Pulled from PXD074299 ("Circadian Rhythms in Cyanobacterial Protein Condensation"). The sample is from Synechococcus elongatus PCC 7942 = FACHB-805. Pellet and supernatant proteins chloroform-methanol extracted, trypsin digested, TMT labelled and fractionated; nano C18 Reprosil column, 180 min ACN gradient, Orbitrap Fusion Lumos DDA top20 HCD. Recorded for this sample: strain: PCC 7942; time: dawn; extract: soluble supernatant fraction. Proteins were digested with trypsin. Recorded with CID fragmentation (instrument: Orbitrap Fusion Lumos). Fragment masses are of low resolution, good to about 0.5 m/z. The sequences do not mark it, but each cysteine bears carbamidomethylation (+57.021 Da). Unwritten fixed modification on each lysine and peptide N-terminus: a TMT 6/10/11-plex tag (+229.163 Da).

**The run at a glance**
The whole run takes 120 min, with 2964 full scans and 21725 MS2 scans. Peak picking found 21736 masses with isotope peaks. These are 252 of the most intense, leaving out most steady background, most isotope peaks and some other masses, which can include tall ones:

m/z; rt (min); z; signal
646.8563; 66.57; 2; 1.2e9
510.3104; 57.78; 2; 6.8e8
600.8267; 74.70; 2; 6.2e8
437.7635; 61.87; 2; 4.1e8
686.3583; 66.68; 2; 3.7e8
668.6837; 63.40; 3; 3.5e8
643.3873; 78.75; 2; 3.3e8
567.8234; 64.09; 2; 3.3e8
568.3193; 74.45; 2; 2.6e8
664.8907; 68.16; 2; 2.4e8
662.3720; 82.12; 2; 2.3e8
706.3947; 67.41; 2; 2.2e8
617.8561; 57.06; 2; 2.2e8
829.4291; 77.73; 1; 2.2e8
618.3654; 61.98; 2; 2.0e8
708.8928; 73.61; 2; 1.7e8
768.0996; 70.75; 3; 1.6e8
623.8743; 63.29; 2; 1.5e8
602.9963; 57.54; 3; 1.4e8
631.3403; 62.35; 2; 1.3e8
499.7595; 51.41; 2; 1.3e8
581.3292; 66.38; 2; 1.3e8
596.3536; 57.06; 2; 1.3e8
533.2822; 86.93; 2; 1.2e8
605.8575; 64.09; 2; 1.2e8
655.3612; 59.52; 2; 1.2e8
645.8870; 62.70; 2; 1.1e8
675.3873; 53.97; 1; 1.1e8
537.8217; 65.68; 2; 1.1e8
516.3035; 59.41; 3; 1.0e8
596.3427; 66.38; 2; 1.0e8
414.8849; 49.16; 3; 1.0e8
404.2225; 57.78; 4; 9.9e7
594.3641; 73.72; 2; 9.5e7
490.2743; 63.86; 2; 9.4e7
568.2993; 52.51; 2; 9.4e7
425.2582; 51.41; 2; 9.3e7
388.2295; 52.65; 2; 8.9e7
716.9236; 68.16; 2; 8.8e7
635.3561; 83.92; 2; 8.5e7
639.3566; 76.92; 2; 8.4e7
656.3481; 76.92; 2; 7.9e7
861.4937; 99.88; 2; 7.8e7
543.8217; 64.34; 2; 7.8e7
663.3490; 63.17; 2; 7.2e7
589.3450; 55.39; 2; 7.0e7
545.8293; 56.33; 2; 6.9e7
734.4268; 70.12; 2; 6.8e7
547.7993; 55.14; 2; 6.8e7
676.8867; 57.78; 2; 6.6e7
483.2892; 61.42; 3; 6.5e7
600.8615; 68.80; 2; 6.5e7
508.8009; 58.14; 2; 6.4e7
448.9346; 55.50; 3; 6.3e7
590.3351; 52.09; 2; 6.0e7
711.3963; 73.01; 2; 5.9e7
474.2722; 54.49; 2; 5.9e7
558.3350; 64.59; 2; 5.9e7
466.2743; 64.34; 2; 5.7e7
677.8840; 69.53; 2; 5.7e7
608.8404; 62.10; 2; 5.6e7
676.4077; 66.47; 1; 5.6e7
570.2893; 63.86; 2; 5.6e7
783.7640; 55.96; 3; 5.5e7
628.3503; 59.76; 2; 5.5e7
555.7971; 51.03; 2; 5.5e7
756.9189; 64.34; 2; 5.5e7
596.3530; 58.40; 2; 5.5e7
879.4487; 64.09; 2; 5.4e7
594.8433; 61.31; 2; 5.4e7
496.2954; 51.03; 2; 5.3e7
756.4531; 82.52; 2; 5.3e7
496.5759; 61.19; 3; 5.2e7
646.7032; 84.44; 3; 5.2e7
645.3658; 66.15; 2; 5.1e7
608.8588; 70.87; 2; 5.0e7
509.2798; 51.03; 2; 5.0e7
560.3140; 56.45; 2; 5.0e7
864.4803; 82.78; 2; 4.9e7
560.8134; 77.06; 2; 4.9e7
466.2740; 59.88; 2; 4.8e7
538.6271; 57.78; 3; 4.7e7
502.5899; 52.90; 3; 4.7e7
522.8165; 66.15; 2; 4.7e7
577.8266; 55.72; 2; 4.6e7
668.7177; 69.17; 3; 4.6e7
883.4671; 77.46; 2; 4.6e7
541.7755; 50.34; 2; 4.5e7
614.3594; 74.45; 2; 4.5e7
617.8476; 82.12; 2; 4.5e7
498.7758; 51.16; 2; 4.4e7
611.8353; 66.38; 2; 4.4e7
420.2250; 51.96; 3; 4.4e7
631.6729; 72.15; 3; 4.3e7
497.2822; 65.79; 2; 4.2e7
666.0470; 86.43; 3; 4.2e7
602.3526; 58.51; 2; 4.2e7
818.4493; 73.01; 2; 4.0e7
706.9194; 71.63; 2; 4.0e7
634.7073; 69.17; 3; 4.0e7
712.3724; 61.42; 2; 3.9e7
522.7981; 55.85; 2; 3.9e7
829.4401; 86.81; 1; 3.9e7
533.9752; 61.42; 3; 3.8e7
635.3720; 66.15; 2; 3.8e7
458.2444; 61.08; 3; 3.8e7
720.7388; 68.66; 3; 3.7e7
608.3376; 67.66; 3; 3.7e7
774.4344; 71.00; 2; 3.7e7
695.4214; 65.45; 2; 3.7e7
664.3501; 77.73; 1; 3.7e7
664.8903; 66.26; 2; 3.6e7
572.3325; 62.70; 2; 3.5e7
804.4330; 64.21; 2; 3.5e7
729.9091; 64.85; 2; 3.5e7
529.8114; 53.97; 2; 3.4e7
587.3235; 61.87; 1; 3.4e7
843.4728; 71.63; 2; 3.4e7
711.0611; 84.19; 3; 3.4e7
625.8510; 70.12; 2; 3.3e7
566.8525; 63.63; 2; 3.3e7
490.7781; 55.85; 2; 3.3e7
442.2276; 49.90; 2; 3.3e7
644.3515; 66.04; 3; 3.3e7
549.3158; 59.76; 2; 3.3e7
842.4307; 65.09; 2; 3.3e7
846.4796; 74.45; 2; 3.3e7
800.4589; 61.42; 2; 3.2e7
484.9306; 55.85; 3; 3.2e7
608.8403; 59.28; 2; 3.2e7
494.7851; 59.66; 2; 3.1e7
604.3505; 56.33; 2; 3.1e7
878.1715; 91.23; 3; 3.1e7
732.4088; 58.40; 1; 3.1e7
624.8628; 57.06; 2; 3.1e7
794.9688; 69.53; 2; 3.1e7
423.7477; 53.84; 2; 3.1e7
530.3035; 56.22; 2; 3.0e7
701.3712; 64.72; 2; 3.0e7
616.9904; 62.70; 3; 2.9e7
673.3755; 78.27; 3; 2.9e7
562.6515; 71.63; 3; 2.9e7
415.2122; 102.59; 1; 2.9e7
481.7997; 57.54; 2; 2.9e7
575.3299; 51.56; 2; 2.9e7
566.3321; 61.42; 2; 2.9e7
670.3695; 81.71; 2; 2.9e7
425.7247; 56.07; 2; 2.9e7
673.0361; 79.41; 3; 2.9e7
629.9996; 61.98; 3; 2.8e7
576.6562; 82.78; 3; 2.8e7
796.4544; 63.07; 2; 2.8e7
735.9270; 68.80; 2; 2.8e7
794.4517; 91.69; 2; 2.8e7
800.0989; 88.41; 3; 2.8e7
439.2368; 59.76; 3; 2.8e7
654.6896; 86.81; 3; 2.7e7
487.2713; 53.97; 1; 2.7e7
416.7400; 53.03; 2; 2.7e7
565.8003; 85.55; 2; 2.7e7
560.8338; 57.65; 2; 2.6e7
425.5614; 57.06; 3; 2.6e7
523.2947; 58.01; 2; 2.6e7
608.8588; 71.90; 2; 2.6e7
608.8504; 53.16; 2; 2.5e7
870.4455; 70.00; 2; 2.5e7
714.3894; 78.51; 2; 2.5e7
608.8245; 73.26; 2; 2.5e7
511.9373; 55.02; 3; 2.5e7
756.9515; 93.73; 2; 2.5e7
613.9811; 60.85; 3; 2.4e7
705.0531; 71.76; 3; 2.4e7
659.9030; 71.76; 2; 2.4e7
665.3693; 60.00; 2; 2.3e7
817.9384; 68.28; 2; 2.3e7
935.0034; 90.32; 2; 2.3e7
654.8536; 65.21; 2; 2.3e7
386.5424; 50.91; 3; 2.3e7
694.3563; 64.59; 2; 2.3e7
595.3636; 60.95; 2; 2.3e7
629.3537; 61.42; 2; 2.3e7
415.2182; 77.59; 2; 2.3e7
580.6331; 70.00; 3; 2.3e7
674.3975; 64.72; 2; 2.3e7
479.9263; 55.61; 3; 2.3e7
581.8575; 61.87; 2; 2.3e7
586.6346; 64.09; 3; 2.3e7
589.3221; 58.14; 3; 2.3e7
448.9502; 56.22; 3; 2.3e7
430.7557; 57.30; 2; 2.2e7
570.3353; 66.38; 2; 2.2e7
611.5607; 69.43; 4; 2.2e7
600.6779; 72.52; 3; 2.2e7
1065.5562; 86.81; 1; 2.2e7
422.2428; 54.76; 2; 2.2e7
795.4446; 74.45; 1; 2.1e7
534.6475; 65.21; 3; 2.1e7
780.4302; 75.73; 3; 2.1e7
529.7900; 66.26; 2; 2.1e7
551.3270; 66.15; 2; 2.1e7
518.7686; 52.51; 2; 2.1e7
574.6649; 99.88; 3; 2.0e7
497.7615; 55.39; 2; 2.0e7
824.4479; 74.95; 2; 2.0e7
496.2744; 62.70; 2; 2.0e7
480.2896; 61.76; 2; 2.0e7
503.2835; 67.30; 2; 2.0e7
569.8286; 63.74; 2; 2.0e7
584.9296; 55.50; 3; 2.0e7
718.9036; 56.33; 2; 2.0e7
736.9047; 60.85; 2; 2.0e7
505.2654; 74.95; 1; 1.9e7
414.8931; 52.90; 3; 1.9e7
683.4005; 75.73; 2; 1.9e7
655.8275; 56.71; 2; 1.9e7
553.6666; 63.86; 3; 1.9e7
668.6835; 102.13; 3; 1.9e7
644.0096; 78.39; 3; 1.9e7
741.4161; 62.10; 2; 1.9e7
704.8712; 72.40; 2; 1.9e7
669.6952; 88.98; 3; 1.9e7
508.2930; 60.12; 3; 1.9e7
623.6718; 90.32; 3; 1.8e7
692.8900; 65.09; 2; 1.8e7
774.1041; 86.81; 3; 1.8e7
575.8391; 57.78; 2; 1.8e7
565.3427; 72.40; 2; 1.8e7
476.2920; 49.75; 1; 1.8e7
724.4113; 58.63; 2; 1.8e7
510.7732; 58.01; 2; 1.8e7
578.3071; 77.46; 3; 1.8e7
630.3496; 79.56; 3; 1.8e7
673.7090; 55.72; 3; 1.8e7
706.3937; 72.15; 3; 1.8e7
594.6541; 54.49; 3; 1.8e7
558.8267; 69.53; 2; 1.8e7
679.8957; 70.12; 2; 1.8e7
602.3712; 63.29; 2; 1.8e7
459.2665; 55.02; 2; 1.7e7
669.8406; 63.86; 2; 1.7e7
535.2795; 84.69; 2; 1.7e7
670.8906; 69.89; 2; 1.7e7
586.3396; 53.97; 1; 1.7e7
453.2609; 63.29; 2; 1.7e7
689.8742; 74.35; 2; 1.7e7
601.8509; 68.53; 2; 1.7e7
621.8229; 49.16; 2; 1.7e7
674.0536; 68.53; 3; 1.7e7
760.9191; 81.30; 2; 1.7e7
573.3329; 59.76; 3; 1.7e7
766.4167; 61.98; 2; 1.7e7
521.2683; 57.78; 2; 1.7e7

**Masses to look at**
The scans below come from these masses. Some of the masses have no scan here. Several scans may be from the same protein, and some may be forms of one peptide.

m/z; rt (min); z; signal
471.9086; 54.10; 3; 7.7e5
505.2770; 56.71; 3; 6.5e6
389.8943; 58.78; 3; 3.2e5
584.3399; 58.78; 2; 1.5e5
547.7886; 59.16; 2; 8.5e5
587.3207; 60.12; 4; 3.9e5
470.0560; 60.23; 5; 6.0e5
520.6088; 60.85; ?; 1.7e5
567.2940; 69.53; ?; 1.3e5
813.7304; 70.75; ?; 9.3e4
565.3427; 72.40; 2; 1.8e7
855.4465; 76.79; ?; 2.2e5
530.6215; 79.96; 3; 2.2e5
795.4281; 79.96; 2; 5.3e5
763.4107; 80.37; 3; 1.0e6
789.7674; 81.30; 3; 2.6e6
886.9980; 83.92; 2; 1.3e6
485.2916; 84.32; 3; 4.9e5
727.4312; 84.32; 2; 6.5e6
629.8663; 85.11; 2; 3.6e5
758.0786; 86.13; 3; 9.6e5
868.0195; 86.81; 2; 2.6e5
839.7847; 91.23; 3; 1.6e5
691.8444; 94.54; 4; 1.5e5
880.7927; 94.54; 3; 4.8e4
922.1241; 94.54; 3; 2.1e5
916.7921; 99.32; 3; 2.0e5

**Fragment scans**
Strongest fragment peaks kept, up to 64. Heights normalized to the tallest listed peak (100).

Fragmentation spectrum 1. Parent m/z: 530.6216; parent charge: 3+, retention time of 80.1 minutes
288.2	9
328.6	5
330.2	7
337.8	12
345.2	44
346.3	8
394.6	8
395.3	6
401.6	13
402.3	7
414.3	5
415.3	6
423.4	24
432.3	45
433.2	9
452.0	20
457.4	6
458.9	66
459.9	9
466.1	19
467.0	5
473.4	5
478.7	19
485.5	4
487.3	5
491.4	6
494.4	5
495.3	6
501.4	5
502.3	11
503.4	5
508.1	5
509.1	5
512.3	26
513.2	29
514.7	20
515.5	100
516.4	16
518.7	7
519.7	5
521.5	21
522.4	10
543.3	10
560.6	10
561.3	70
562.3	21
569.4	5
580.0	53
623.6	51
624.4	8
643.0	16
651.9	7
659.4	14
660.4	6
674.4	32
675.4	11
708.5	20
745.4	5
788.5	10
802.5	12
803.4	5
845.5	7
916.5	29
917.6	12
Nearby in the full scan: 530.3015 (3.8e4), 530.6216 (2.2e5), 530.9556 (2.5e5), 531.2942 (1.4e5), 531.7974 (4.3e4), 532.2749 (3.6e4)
Fragment ions:
288.2	y(2)
345.2	y(3)
432.3	y(4)
561.3	y(5)
674.4	y(6)
337.8	y(6) 2+
745.4	y(7)
802.5	y(8)
401.6	y(8) 2+
659.4	b(4)
788.5	b(5)
845.5	b(6)
423.4	b(6) 2+
916.5	b(7)
458.9	b(7) 2+
515.5	b(8) 2+
580.0	b(9) 2+
623.6	b(10) 2+
651.9	b(11) 2+
708.5	b(12) 2+
415.3	y(4)-NH3
643.0	b(11)-H2O 2+
433.2	y(4) M+1
562.3	y(5) M+1
660.4	b(4) M+1
675.4	y(6) M+1
803.4	y(8) M+1
917.6	b(7) M+1
Putative IDs:
1) SGWVEGAIESGLR, very high, 99%
From: UDP-galactopyranose mutase (Synpcc7942_0946, Q31PP3)

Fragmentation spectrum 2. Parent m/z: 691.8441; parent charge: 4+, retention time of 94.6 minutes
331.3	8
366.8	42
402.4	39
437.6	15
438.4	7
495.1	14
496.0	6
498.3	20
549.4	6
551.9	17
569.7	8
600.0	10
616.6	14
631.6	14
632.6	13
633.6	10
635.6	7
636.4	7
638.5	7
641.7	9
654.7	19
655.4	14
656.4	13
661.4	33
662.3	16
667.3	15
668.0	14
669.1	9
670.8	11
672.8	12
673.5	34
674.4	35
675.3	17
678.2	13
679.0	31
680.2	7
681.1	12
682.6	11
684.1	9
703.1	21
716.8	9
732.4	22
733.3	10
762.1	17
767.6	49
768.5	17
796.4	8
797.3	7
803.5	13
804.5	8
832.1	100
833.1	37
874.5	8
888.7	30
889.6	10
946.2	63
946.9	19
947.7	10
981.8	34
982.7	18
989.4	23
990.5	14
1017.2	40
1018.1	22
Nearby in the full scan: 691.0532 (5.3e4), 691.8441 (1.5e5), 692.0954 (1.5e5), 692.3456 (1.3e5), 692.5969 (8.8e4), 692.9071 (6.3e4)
Fragment ions:
667.3	y(12) 2+
703.1	y(13) 2+
767.6	y(14) 2+
832.1	y(15) 2+
946.2	y(17) 2+
981.8	y(18) 2+
1017.2	y(19) 2+
498.3	b(3)
661.4	b(4)
331.3	b(4) 2+
732.4	b(5)
803.5	b(6)
874.5	b(7)
716.8	b(12) 2+
888.7	y(16) 2+ or b(15)-H2O 2+
989.4	b(8) or b(17) 2+
662.3	b(4) M+1
733.3	b(5) M+1
804.5	b(6) M+1
Putative IDs:
1) GPNYAAADIEEAAYQLASM(+15.99)GLHAR, very high, 99%
From: Phospho-2-dehydro-3-deoxyheptonate aldolase (SEB0024, Q935X2)

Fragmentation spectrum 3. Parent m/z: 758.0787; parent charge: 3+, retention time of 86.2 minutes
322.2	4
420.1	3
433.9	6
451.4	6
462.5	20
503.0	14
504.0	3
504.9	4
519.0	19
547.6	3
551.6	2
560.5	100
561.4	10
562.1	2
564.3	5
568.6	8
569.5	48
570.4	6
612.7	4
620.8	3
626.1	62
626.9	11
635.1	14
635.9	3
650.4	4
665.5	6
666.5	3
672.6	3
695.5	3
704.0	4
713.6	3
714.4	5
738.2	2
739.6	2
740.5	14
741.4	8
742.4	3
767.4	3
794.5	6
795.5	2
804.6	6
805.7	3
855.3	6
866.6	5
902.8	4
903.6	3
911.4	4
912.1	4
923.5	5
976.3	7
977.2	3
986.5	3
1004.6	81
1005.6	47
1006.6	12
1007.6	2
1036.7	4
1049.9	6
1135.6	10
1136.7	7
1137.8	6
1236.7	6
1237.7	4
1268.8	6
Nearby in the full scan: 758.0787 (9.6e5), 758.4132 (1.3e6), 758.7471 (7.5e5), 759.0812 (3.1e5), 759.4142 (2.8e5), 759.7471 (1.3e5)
Fragment ions:
322.2	y(2)
451.4	y(3)
564.3	y(4)
665.5	y(5)
794.5	y(6)
1004.6	y(8)
503.0	y(8) 2+
1135.6	y(9)
568.6	y(9) 2+
1236.7	y(10)
704.0	y(12) 2+
551.6	b(3)
767.4	b(5)
866.6	b(6)
923.5	b(7)
1036.7	b(8)
519.0	b(8) 2+
569.5	b(9) 2+
1268.8	b(10)
635.1	b(10) 2+
804.6	b(13) 2+
976.3	b(16) 2+
560.5	b(9)-H2O 2+
626.1	b(10)-H2O 2+
462.5	b(7) 2+ or b(2)-H2O
666.5	y(5) M+1
1005.6	y(8) M+1
1136.7	y(9) M+1
1237.7	y(10) M+1
Putative IDs:
1) HLASEVGLTMPLETLEFR, very high, 99%
From: ATPase (Synpcc7942_0255, Q31RN2)

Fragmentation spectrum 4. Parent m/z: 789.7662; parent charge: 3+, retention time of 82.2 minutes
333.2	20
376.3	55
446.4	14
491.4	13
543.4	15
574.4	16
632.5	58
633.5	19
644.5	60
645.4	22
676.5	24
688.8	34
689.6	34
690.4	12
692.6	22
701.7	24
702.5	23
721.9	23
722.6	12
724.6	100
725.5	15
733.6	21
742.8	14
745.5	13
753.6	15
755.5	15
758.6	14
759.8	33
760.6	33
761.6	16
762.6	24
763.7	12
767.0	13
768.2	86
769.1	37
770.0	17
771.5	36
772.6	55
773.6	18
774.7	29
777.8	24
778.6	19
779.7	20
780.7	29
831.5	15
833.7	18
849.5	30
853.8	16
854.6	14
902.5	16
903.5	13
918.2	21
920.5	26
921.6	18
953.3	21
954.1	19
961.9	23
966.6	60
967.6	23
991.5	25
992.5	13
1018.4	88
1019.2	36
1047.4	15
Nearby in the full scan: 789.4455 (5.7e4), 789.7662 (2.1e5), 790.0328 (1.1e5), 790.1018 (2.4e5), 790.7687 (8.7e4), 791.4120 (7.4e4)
Fragment ions:
333.2	y(3)
446.4	y(4)
574.4	y(5)
849.5	y(7)
920.5	y(8)
991.5	y(9)
701.7	y(13) 2+
543.4	b(3)
644.5	b(4)
966.6	b(7)
632.5	b(10) 2+
688.8	b(11) 2+
724.6	b(12) 2+
759.8	b(13) 2+
833.7	b(14) 2+
1018.4	b(17) 2+
831.5	y(7)-H2O
902.5	y(8)-H2O
645.4	b(4) M+1
921.6	y(8) M+1
967.6	b(7) M+1
992.5	y(9) M+1
Putative IDs:
1) DVVTPPQPEAIAAFQQLGTR, very high, 99%
From: DUF1400 domain-containing protein (Synpcc7942_0391, Q31R96)

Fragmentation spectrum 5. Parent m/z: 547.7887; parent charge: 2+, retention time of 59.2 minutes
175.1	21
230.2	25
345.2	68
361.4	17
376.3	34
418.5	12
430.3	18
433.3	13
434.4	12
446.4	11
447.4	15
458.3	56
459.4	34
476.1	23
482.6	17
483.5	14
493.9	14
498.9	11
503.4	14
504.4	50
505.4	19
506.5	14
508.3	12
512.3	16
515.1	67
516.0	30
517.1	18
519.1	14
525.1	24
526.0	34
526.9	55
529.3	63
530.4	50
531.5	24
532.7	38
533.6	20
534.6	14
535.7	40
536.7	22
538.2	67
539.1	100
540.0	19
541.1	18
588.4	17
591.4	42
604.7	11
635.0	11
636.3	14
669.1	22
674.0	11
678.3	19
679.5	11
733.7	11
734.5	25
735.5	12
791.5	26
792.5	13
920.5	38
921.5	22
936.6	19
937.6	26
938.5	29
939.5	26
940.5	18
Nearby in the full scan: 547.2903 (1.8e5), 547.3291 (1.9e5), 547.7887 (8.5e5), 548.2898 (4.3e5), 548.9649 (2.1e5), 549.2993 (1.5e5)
Fragment ions:
175.1	y(1)
504.4	y(4)
734.5	y(6)
361.4	b(1)
591.4	b(3)
678.3	b(4)
791.5	b(5)
920.5	b(6)
539.1	precursor-H2O 2+
505.4	y(4) M+1
679.5	b(4) M+1
735.5	y(6) M+1
792.5	b(5) M+1
921.5	b(6) M+1
Putative IDs:
1) MTESLER, high, 95%
From: Uncharacterized protein (Synpcc7942_1890, Q31LZ9)

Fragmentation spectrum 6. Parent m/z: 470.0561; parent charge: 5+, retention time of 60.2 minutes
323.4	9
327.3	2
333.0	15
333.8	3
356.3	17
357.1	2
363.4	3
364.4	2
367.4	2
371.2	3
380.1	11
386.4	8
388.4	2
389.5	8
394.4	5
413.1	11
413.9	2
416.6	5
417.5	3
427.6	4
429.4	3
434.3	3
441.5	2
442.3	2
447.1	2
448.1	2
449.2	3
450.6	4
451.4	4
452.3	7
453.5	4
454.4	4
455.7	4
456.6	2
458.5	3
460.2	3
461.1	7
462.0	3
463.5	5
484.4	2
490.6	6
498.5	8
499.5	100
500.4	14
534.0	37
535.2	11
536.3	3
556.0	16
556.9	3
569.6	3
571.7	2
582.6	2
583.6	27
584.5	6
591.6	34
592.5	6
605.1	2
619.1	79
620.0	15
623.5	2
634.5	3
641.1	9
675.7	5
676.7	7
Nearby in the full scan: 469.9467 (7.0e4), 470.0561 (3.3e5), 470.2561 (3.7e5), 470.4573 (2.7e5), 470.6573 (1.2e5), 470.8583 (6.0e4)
Fragment ions:
333.0	y(3)
499.5	y(9) 2+
556.0	y(10) 2+
591.6	y(11) 2+
641.1	y(12) 2+
498.5	b(7) 2+
534.0	b(8) 2+
583.6	b(9) 2+
619.1	b(10) 2+
413.1	b(10) 3+
Putative IDs:
1) HLASHGYAVALPEHVTTSAR, very high, 99%
From: DUF1400 domain-containing protein (Synpcc7942_0391, Q31R96)

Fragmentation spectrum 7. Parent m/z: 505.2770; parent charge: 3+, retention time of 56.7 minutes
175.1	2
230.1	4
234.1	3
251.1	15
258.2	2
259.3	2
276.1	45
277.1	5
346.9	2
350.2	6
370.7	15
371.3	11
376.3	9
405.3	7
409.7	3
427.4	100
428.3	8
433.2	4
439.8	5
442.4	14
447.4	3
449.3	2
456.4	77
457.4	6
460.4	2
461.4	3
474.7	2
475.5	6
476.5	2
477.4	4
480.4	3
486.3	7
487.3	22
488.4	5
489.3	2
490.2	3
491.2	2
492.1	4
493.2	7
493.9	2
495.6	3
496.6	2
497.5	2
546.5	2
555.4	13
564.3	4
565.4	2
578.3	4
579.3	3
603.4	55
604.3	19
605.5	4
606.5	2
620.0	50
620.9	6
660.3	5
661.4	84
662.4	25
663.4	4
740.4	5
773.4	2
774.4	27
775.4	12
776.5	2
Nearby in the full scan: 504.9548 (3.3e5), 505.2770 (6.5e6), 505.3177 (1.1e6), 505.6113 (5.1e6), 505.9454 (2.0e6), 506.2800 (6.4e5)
Fragment ions:
175.1	y(1)
276.1	y(2)
405.3	y(3)
603.4	y(5)
740.4	y(6)
370.7	y(6) 2+
427.4	y(7) 2+
661.4	b(4)
774.4	b(5)
456.4	b(6) 2+
555.4	b(8) 2+
620.0	b(9) 2+
258.2	y(2)-H2O
486.3	y(4)-H2O
487.3	y(4)-NH3
488.4	y(4)-NH3 M+1
604.3	y(5) M+1
662.4	b(4) M+1
775.4	b(5) M+1
Putative IDs:
1) QTSDLHVVETR, very high, 99%
From: Phospho-2-dehydro-3-deoxyheptonate aldolase (SEB0024, Q935X2)

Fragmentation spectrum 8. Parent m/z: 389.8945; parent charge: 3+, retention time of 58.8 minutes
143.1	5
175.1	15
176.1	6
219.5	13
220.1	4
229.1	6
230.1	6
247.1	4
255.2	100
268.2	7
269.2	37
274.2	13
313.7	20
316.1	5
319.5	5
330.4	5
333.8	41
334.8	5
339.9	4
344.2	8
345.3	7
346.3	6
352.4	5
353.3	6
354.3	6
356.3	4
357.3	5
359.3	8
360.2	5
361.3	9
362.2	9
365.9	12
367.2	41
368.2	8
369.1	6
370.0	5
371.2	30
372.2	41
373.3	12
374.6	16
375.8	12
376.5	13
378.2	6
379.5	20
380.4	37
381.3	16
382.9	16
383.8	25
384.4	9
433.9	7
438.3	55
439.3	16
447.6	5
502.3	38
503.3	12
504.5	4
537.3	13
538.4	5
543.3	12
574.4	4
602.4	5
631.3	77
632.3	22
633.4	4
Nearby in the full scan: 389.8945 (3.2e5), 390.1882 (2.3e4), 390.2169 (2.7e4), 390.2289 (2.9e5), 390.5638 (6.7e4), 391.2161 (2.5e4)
Fragment ions:
175.1	y(1)
274.2	y(2)
502.3	y(4)
631.3	y(5)
365.9	y(6) 2+
367.2	b(1)
438.3	b(2)
537.3	b(3)
269.2	b(3) 2+
333.8	b(4) 2+
368.2	b(1) M+1
439.3	b(2) M+1
503.3	y(4) M+1
538.4	b(3) M+1
632.3	y(5) M+1
Putative IDs:
1) HAVEDLVR, very high, 99%
From: Uncharacterized protein (Synpcc7942_2380, Q31KK9)

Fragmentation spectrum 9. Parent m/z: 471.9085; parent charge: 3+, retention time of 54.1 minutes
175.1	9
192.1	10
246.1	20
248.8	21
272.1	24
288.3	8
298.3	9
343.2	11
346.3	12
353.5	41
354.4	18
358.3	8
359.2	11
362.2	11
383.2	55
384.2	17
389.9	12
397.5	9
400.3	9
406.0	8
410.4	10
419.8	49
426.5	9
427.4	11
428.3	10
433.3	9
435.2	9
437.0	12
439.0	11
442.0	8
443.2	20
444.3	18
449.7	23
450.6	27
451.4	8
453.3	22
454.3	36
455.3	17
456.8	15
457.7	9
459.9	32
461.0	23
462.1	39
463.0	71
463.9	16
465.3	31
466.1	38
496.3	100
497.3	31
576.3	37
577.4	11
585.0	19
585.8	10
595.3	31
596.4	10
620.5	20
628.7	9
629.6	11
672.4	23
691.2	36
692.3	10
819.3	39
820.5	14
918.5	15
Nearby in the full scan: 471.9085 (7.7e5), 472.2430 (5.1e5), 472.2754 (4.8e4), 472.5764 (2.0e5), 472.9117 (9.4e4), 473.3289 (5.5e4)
Fragment ions:
175.1	y(1)
246.1	y(2)
383.2	y(3)
192.1	y(3) 2+
496.3	y(4)
248.8	y(4) 2+
595.3	y(5)
298.3	y(5) 2+
419.8	y(7) 2+
576.3	b(3)
691.2	b(4)
819.3	b(5)
410.4	b(5) 2+
459.9	b(6) 2+
585.0	b(8) 2+
620.5	b(9) 2+
443.2	b(2)-H2O
433.3	a(2)
362.2	a(1) or y(6) 2+
466.1	precursor-H2O 3+
384.2	y(3) M+1
497.3	y(4) M+1
577.4	b(3) M+1
596.4	y(5) M+1
692.3	b(4) M+1
820.5	b(5) M+1
Putative IDs:
1) CADDQVIHAR, very high, 99%
From: Carotene isomerase (Synpcc7942_1723, Q31MG6)

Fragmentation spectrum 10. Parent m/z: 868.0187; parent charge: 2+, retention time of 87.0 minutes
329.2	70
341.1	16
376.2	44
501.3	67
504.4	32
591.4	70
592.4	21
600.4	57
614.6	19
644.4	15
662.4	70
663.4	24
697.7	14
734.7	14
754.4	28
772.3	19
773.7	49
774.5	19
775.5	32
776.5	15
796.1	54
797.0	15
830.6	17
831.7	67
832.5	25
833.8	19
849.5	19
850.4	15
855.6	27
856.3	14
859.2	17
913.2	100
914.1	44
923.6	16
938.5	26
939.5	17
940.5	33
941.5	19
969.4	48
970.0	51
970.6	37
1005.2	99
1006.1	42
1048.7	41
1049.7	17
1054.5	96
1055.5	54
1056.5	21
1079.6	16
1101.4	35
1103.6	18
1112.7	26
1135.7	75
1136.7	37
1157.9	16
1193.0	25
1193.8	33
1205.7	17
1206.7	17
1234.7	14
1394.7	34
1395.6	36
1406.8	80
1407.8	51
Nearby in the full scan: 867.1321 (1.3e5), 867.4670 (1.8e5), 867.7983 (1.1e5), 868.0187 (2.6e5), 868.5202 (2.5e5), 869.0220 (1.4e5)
Fragment ions:
329.2	y(3)
1135.7	y(11)
1234.7	y(12)
501.3	b(3)
600.4	b(4)
923.6	b(7)
1079.6	b(9)
1406.8	b(12)
859.2	precursor-H2O 2+
1136.7	y(11) M+1
1407.8	b(12) M+1
Putative IDs:
1) AAEVPILGVIVN(+0.98)GPR, moderate, 65%
From: ATP-dependent dethiobiotin synthetase BioD (bioD, Q31SA7), if the peptide is right

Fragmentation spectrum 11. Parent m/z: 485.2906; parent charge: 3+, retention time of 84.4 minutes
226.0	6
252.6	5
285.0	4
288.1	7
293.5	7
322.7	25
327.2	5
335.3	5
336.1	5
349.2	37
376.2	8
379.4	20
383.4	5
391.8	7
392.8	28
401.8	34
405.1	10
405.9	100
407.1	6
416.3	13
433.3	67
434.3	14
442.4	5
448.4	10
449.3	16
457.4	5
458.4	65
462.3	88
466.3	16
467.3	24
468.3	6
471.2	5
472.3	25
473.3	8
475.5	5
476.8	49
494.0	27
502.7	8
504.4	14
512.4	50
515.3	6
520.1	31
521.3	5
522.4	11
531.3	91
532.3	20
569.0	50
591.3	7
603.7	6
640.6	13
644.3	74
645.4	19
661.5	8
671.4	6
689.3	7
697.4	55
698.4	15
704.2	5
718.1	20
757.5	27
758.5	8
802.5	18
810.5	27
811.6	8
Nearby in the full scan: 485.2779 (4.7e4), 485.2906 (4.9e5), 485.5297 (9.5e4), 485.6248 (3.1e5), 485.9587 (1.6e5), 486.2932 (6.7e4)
Fragment ions:
288.1	y(2)
416.3	y(3)
531.3	y(4)
644.3	y(5)
322.7	y(5) 2+
757.5	y(6)
379.4	y(6) 2+
472.3	b(2)
697.4	b(4)
810.5	b(5)
405.9	b(5) 2+
462.3	b(6) 2+
520.1	b(7) 2+
640.6	b(9) 2+
473.3	b(2) M+1
532.3	y(4) M+1
645.4	y(5) M+1
698.4	b(4) M+1
758.5	y(6) M+1
811.6	b(5) M+1
Putative IDs:
1) ELPQILDQLR, very high, 99%
From: ATPase (Synpcc7942_0255, Q31RN2)

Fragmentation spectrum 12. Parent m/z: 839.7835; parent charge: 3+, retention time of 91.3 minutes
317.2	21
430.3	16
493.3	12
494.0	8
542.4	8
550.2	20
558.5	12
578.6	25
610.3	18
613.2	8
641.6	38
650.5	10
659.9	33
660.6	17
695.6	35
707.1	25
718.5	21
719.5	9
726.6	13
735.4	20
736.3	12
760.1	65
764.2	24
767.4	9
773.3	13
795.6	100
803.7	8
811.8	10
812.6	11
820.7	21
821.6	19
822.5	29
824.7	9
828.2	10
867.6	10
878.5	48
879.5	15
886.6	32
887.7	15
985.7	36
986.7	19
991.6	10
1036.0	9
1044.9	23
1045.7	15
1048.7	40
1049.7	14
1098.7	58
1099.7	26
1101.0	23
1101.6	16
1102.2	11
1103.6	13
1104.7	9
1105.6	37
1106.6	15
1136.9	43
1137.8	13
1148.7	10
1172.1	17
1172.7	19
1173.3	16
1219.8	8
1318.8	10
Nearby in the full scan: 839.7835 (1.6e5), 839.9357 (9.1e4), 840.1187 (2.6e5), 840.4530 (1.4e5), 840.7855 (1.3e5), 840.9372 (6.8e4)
Fragment ions:
317.2	y(3)
430.3	y(4)
558.5	y(6)
718.5	y(7)
878.5	y(8)
991.6	y(9)
1048.7	y(10)
1105.6	y(11)
886.6	b(6)
985.7	b(7)
1098.7	b(8)
650.5	b(11) 2+
707.1	b(12) 2+
735.4	b(13) 2+
764.2	b(14) 2+
820.7	b(15) 2+
1044.9	b(19) 2+
1136.9	b(21) 2+
641.6	b(11)-H2O 2+
726.6	b(13)-H2O 2+
811.8	b(15)-H2O 2+
719.5	y(7) M+1
879.5	y(8) M+1
887.7	b(6) M+1
986.7	b(7) M+1
1049.7	y(10) M+1
1099.7	b(8) M+1
1106.6	y(11) M+1
Putative IDs:
1) ESVDLIVIGSGLGGLCCGALAAR, very high, 99%
From: Carotene isomerase (Synpcc7942_1723, Q31MG6)

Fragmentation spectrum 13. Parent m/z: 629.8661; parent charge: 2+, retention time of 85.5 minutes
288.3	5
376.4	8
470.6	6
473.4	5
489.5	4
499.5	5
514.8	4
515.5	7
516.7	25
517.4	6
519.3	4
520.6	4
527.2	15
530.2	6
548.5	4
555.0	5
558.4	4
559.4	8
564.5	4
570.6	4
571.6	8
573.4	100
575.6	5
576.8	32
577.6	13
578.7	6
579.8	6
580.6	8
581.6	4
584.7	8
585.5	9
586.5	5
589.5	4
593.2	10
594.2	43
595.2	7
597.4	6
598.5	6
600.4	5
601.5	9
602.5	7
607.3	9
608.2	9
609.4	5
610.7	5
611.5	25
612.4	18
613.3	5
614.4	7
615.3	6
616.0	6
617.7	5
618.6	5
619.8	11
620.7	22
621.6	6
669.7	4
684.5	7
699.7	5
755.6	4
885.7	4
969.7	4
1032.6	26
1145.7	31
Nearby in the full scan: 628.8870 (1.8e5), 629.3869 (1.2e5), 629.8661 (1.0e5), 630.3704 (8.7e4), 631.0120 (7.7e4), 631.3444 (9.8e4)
Fragment ions: none
Putative IDs: unidentified

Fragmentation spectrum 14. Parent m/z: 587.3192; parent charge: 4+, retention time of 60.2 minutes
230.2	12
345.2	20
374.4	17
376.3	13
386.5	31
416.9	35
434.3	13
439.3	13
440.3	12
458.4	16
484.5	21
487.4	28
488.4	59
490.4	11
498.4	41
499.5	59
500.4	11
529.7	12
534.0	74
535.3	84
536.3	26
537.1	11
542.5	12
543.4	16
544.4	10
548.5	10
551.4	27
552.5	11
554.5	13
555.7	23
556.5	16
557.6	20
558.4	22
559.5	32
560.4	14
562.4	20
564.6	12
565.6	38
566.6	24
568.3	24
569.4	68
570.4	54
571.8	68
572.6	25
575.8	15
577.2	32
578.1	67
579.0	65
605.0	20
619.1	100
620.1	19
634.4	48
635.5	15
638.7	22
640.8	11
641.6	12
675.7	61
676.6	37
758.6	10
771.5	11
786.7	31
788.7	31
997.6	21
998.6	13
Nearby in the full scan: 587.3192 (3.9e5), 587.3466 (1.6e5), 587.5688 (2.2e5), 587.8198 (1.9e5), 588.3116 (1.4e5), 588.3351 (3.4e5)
The same neutral mass as scan 6, at another charge and at about the same time. The peaks in common include that scan's b(7) 2+, b(8) 2+, b(10) 2+, y(9) 2+ and y(12) 2+.
Fragment ions:
434.3	y(4)
535.3	y(5)
634.4	y(6)
771.5	y(7)
386.5	y(7) 2+
997.6	y(9)
499.5	y(9) 2+
640.8	y(12) 2+
786.7	y(15) 2+
551.4	b(3)
416.9	b(6) 2+
498.4	b(7) 2+
534.0	b(8) 2+
619.1	b(10) 2+
675.7	b(11) 2+
788.7	b(13) 2+
571.8	b(14) 3+
605.0	b(15) 3+
638.7	b(16) 3+ or b(4)
536.3	y(5) M+1
552.5	b(3) M+1
635.5	y(6) M+1
998.6	y(9) M+1
Putative IDs:
1) HLASHGYAVALPEHVTTSAR, very high, 98%
From: DUF1400 domain-containing protein (Synpcc7942_0391, Q31R96)

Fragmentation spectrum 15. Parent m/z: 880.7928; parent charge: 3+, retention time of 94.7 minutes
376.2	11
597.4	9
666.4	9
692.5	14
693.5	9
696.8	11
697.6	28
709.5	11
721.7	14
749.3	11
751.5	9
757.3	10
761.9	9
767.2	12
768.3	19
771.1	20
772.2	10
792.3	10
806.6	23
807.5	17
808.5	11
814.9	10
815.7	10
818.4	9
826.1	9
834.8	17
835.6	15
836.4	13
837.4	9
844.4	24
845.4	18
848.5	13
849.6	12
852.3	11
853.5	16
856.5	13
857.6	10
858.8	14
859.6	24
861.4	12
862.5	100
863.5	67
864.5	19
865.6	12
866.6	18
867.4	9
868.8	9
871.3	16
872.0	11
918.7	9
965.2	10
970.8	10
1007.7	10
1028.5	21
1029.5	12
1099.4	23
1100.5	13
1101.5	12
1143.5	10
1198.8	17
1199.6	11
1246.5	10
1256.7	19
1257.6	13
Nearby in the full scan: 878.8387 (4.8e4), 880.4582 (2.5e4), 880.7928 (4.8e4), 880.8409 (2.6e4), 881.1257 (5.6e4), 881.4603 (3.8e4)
Fragment ions:
376.2	y(1)
709.5	y(4)
856.5	y(5)
1028.5	y(7)
692.5	y(10) 2+
844.4	b(5)
1143.5	b(8)
1256.7	b(9)
697.6	b(10) 2+
771.1	b(11) 2+
806.6	b(12) 2+
1007.7	b(16)-H2O 2+
1029.5	y(7) M+1
1257.6	b(9) M+1
Putative IDs:
1) EWTTPEGLIHFAGDFTTMK picked at isotope +1, very high, 99%
From: UDP-galactopyranose mutase (Synpcc7942_0946, Q31PP3)

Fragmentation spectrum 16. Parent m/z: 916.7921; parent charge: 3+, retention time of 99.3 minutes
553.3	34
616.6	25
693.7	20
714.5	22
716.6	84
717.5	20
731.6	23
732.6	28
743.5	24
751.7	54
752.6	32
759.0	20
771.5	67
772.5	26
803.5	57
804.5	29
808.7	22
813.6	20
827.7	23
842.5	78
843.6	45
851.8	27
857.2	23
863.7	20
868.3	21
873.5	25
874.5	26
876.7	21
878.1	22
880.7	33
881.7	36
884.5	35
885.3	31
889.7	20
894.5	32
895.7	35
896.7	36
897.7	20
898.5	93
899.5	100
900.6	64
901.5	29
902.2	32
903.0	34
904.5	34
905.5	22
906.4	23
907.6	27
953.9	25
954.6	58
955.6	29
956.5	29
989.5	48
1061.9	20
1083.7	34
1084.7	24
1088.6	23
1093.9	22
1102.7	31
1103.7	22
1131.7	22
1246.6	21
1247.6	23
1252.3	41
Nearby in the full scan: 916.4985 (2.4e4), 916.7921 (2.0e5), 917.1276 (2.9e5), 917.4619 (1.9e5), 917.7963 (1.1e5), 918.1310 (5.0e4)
Against scan 2, this peptide measures about 15.99 Da lighter. The peaks in common include that scan's b(6), b(7) and b(12) 2+.
Fragment ions:
553.3	y(5)
771.5	y(7)
842.5	y(8)
955.6	y(9)
1083.7	y(10)
1246.6	y(11)
880.7	y(16) 2+
803.5	b(6)
874.5	b(7)
1102.7	b(9)
716.6	b(12) 2+
1252.3	b(22) 2+
989.5	b(8) or b(17) 2+
772.5	y(7) M+1
804.5	b(6) M+1
843.6	y(8) M+1
1084.7	y(10) M+1
1103.7	b(9) M+1
Putative IDs:
1) GPNYAAADIEEAAYQLASMGLHAR, very high, 99%
From: Phospho-2-dehydro-3-deoxyheptonate aldolase (SEB0024, Q935X2)

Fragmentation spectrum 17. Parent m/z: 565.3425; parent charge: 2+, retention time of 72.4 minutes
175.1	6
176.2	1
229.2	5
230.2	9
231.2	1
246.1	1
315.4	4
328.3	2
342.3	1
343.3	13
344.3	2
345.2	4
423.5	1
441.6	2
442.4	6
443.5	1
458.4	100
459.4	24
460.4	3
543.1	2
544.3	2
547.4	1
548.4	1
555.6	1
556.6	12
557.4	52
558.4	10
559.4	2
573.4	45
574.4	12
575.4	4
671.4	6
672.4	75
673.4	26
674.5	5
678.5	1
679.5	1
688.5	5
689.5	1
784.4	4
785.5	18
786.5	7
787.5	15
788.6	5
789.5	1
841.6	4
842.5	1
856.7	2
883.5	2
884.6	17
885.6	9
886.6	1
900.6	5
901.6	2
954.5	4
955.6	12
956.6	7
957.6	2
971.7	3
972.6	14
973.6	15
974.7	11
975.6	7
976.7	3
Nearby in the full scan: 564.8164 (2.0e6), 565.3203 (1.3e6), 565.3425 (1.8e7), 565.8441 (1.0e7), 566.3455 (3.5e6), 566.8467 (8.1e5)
Fragment ions:
175.1	y(1)
345.2	y(3)
458.4	y(4)
573.4	y(5)
688.5	y(6)
787.5	y(7)
343.3	b(1)
442.4	b(2)
557.4	b(3)
672.4	b(4)
785.5	b(5)
884.6	b(6)
955.6	b(7)
229.2	y(2)-NH3
671.4	y(6)-NH3
315.4	a(1)
556.6	precursor-H2O 2+
443.5	b(2) M+1
459.4	y(4) M+1
558.4	b(3) M+1
574.4	y(5) M+1
673.4	b(4) M+1
689.5	y(6) M+1
786.5	b(5) M+1
788.6	y(7) M+1
885.6	b(6) M+1
956.6	b(7) M+1
Putative IDs:
1) LVDDLVAR, very high, 99%
From: Uncharacterized protein (Synpcc7942_2380, Q31KK9)

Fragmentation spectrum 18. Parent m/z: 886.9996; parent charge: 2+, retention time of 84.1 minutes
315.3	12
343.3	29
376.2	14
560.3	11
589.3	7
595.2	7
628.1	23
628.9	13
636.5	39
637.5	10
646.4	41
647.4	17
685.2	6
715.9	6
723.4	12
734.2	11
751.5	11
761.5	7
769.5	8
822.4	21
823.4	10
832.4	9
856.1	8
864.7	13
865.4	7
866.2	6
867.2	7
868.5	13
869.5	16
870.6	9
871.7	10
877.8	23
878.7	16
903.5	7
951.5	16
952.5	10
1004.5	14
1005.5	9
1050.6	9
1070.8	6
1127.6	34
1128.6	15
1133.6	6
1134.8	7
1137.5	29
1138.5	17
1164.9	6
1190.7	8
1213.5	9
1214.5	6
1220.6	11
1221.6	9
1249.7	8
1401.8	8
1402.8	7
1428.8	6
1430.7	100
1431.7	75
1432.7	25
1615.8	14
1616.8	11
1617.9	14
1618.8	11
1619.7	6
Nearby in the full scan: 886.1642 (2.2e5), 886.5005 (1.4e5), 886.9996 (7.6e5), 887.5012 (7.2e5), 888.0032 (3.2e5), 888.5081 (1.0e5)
Fragment ions:
646.4	y(6)
761.5	y(7)
832.4	y(8)
903.5	y(9)
1004.5	y(10)
1133.6	y(11)
1220.6	y(12)
1430.7	y(14)
715.9	y(14) 2+
343.3	b(1)
769.5	b(5)
1127.6	b(9)
751.5	b(5)-H2O
315.3	a(1)
877.8	precursor-H2O 2+
647.4	y(6) M+1
1005.5	y(10) M+1
1128.6	b(9) M+1
1221.6	y(12) M+1
1431.7	y(14) M+1
Putative IDs:
1) LPLSETAADLVASTR, very high, 99%
From: Phospho-2-dehydro-3-deoxyheptonate aldolase (SEB0024, Q935X2)

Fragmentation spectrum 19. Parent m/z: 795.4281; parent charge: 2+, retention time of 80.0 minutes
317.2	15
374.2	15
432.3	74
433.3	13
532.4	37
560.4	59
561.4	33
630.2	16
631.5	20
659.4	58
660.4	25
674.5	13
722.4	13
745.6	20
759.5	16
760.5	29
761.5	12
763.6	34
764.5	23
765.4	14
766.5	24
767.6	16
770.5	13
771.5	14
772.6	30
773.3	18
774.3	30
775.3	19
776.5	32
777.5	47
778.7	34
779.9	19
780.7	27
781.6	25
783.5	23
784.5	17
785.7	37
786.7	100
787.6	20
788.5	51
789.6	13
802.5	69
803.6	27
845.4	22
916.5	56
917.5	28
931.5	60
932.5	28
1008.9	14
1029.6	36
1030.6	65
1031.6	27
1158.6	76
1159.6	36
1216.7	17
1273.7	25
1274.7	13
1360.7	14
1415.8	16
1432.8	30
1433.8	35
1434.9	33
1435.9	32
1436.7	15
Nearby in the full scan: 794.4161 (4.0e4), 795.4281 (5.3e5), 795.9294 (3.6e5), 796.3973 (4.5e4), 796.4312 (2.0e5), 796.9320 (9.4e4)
The same neutral mass as scan 1, at another charge and at about the same time. The peaks in common include that scan's b(5), b(6), b(7), y(4), y(5), y(6), y(7) and y(8).
Fragment ions:
432.3	y(4)
561.4	y(5)
674.5	y(6)
745.6	y(7)
802.5	y(8)
931.5	y(9)
1030.6	y(10)
1216.7	y(11)
1273.7	y(12)
317.2	b(1)
374.2	b(2)
560.4	b(3)
659.4	b(4)
788.5	b(5)
845.4	b(6)
916.5	b(7)
1029.6	b(8)
1158.6	b(9)
1415.8	b(12)
770.5	b(5)-H2O
532.4	a(3)
631.5	a(4)
760.5	a(5)
786.7	precursor-H2O 2+
433.3	y(4) M+1
660.4	b(4) M+1
789.6	b(5) M+1
803.6	y(8) M+1
917.5	b(7) M+1
932.5	y(9) M+1
1031.6	y(10) M+1
1159.6	b(9) M+1
1274.7	y(12) M+1
Putative IDs:
1) SGWVEGAIESGLR, very high, 99%
From: UDP-galactopyranose mutase (Synpcc7942_0946, Q31PP3)

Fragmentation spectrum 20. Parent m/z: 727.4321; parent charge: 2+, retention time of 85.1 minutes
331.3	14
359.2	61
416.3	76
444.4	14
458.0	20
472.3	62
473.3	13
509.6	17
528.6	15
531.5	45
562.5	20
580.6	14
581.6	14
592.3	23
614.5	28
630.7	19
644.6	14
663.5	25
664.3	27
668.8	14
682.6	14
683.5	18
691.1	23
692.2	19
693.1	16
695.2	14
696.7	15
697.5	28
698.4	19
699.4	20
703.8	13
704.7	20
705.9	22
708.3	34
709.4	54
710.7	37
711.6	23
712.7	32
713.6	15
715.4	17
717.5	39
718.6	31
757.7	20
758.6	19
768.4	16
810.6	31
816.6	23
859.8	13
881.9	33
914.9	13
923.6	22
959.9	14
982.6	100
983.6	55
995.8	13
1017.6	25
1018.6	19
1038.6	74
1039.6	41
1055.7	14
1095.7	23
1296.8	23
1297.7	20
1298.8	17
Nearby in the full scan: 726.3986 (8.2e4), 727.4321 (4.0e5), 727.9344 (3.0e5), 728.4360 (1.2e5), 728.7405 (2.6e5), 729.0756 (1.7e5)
The same neutral mass as scan 11, in a different charge state. Shared peaks include scan 11's b(2), b(4), b(5), y(3) and y(4).
Fragment ions:
416.3	y(3)
531.5	y(4)
982.6	y(8)
1095.7	y(9)
359.2	b(1)
472.3	b(2)
697.5	b(4)
810.6	b(5)
923.6	b(6)
1038.6	b(7)
331.3	a(1)
444.4	a(2)
473.3	b(2) M+1
983.6	y(8) M+1
1039.6	b(7) M+1
Putative IDs:
1) ELPQILDQLR, very high, 99%
From: ATPase (Synpcc7942_0255, Q31RN2)

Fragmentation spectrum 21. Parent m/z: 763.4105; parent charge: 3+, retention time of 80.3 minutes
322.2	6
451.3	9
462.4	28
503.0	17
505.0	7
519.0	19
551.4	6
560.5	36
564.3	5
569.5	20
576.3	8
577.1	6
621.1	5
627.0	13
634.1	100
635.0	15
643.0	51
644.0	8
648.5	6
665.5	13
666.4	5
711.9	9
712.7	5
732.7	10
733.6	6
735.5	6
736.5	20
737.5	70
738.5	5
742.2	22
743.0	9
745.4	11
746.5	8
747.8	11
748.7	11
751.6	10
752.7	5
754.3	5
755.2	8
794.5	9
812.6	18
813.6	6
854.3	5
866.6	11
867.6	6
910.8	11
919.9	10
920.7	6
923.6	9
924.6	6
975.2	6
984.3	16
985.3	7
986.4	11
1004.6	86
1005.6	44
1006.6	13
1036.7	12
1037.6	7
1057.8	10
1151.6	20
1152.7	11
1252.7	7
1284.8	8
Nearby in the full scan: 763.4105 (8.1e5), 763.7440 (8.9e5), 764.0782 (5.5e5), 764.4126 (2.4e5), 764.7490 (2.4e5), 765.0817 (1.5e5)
Compared with scan 3, the neutral mass is about 16.00 Da heavier. Shared peaks include that scan's b(9) 2+, y(2), y(3), y(4), y(5), y(6), y(8) and y(8) 2+. Moved by the same mass, divided by the ion's charge: scan 3's b(10) to 1284.8, b(10) 2+ to 643.0, b(13) 2+ to 812.6, b(16) 2+ to 984.3, y(9) to 1151.6.
Fragment ions:
322.2	y(2)
451.3	y(3)
564.3	y(4)
665.5	y(5)
794.5	y(6)
1004.6	y(8)
503.0	y(8) 2+
1151.6	y(9)
576.3	y(9) 2+
1252.7	y(10)
627.0	y(10) 2+
711.9	y(12) 2+
551.4	b(3)
866.6	b(6)
923.6	b(7)
1036.7	b(8)
519.0	b(8) 2+
569.5	b(9) 2+
1284.8	b(10)
643.0	b(10) 2+
812.6	b(13) 2+
919.9	b(15) 2+
984.3	b(16) 2+
1057.8	b(17) 2+
560.5	b(9)-H2O 2+
634.1	b(10)-H2O 2+
910.8	b(15)-H2O 2+
975.2	b(16)-H2O 2+
462.4	b(2)-H2O or b(7) 2+
666.4	y(5) M+1
867.6	b(6) M+1
924.6	b(7) M+1
1005.6	y(8) M+1
1037.6	b(8) M+1
1152.7	y(9) M+1
Putative IDs:
1) HLASEVGLTM(+15.99)PLETLEFR, very high, 99%
From: ATPase (Synpcc7942_0255, Q31RN2)

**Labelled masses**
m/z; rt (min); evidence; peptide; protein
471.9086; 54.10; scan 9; CADDQVIHAR; Carotene isomerase (Q31MG6)
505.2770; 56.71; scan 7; QTSDLHVVETR; Phospho-2-dehydro-3-deoxyheptonate aldolase (Q935X2)
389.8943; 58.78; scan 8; HAVEDLVR; Uncharacterized protein (Q31KK9)
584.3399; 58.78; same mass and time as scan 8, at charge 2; HAVEDLVR; Uncharacterized protein (Q31KK9)
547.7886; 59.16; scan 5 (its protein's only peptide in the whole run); MTESLER; Uncharacterized protein (Q31LZ9) (rests on one peptide)
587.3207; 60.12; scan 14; HLASHGYAVALPEHVTTSAR; DUF1400 domain-containing protein (Q31R96)
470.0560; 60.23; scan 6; HLASHGYAVALPEHVTTSAR; DUF1400 domain-containing protein (Q31R96)
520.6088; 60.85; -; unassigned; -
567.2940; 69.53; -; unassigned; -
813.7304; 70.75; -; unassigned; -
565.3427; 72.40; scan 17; LVDDLVAR; Uncharacterized protein (Q31KK9)
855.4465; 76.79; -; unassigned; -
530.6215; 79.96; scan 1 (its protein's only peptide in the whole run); SGWVEGAIESGLR; UDP-galactopyranose mutase (Q31PP3) (rests on one peptide)
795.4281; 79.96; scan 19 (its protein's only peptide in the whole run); SGWVEGAIESGLR; UDP-galactopyranose mutase (Q31PP3) (rests on one peptide)
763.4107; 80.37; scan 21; HLASEVGLTM(+15.99)PLETLEFR; ATPase (Q31RN2)
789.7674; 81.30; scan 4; DVVTPPQPEAIAAFQQLGTR; DUF1400 domain-containing protein (Q31R96)
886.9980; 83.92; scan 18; LPLSETAADLVASTR; Phospho-2-dehydro-3-deoxyheptonate aldolase (Q935X2)
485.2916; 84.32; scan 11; ELPQILDQLR; ATPase (Q31RN2)
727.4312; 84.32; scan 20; ELPQILDQLR; ATPase (Q31RN2)
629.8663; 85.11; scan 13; unassigned; -
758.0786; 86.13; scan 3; HLASEVGLTMPLETLEFR; ATPase (Q31RN2)
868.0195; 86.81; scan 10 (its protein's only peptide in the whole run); AAEVPILGVIVN(+0.98)GPR (uncertain); bioD, if the peptide is right (rests on one peptide)
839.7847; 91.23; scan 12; ESVDLIVIGSGLGGLCCGALAAR; Carotene isomerase (Q31MG6)
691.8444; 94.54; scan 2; GPNYAAADIEEAAYQLASM(+15.99)GLHAR; Phospho-2-dehydro-3-deoxyheptonate aldolase (Q935X2)
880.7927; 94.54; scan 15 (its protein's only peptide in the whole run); EWTTPEGLIHFAGDFTTMK picked at isotope +1; UDP-galactopyranose mutase (Q31PP3) (rests on one peptide)
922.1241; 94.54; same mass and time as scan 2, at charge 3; GPNYAAADIEEAAYQLASM(+15.99)GLHAR; Phospho-2-dehydro-3-deoxyheptonate aldolase (Q935X2)
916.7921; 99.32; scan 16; GPNYAAADIEEAAYQLASMGLHAR; Phospho-2-dehydro-3-deoxyheptonate aldolase (Q935X2)

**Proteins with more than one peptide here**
- Scans 1, 15 and 19: 2 peptides of UDP-galactopyranose mutase (Synpcc7942_0946, Q31PP3). These scans cover residues 440-471 of its 495 residues.
- Scans 2, 7, 16 and 18: 3 peptides of Phospho-2-dehydro-3-deoxyheptonate aldolase (SEB0024, Q935X2). These scans cover residues 3-13, 25-39 and 238-261 of its 354 residues.
- Scans 3, 11, 20 and 21: 2 peptides of ATPase (Synpcc7942_0255, Q31RN2). These scans cover residues 263-272 and 376-393 of its 426 residues.
- Scans 4, 6 and 14: 2 peptides of DUF1400 domain-containing protein (Synpcc7942_0391, Q31R96). These scans cover residues 258-277 and 419-438 of its 526 residues.
- Scans 8 and 17: 2 peptides of Uncharacterized protein (Synpcc7942_2380, Q31KK9). These scans cover residues 41-48 and 58-65 of its 142 residues.
- Scans 9 and 12: 2 peptides of Carotene isomerase (Synpcc7942_1723, Q31MG6). These scans cover residues 6-28 and 278-287 of its 516 residues.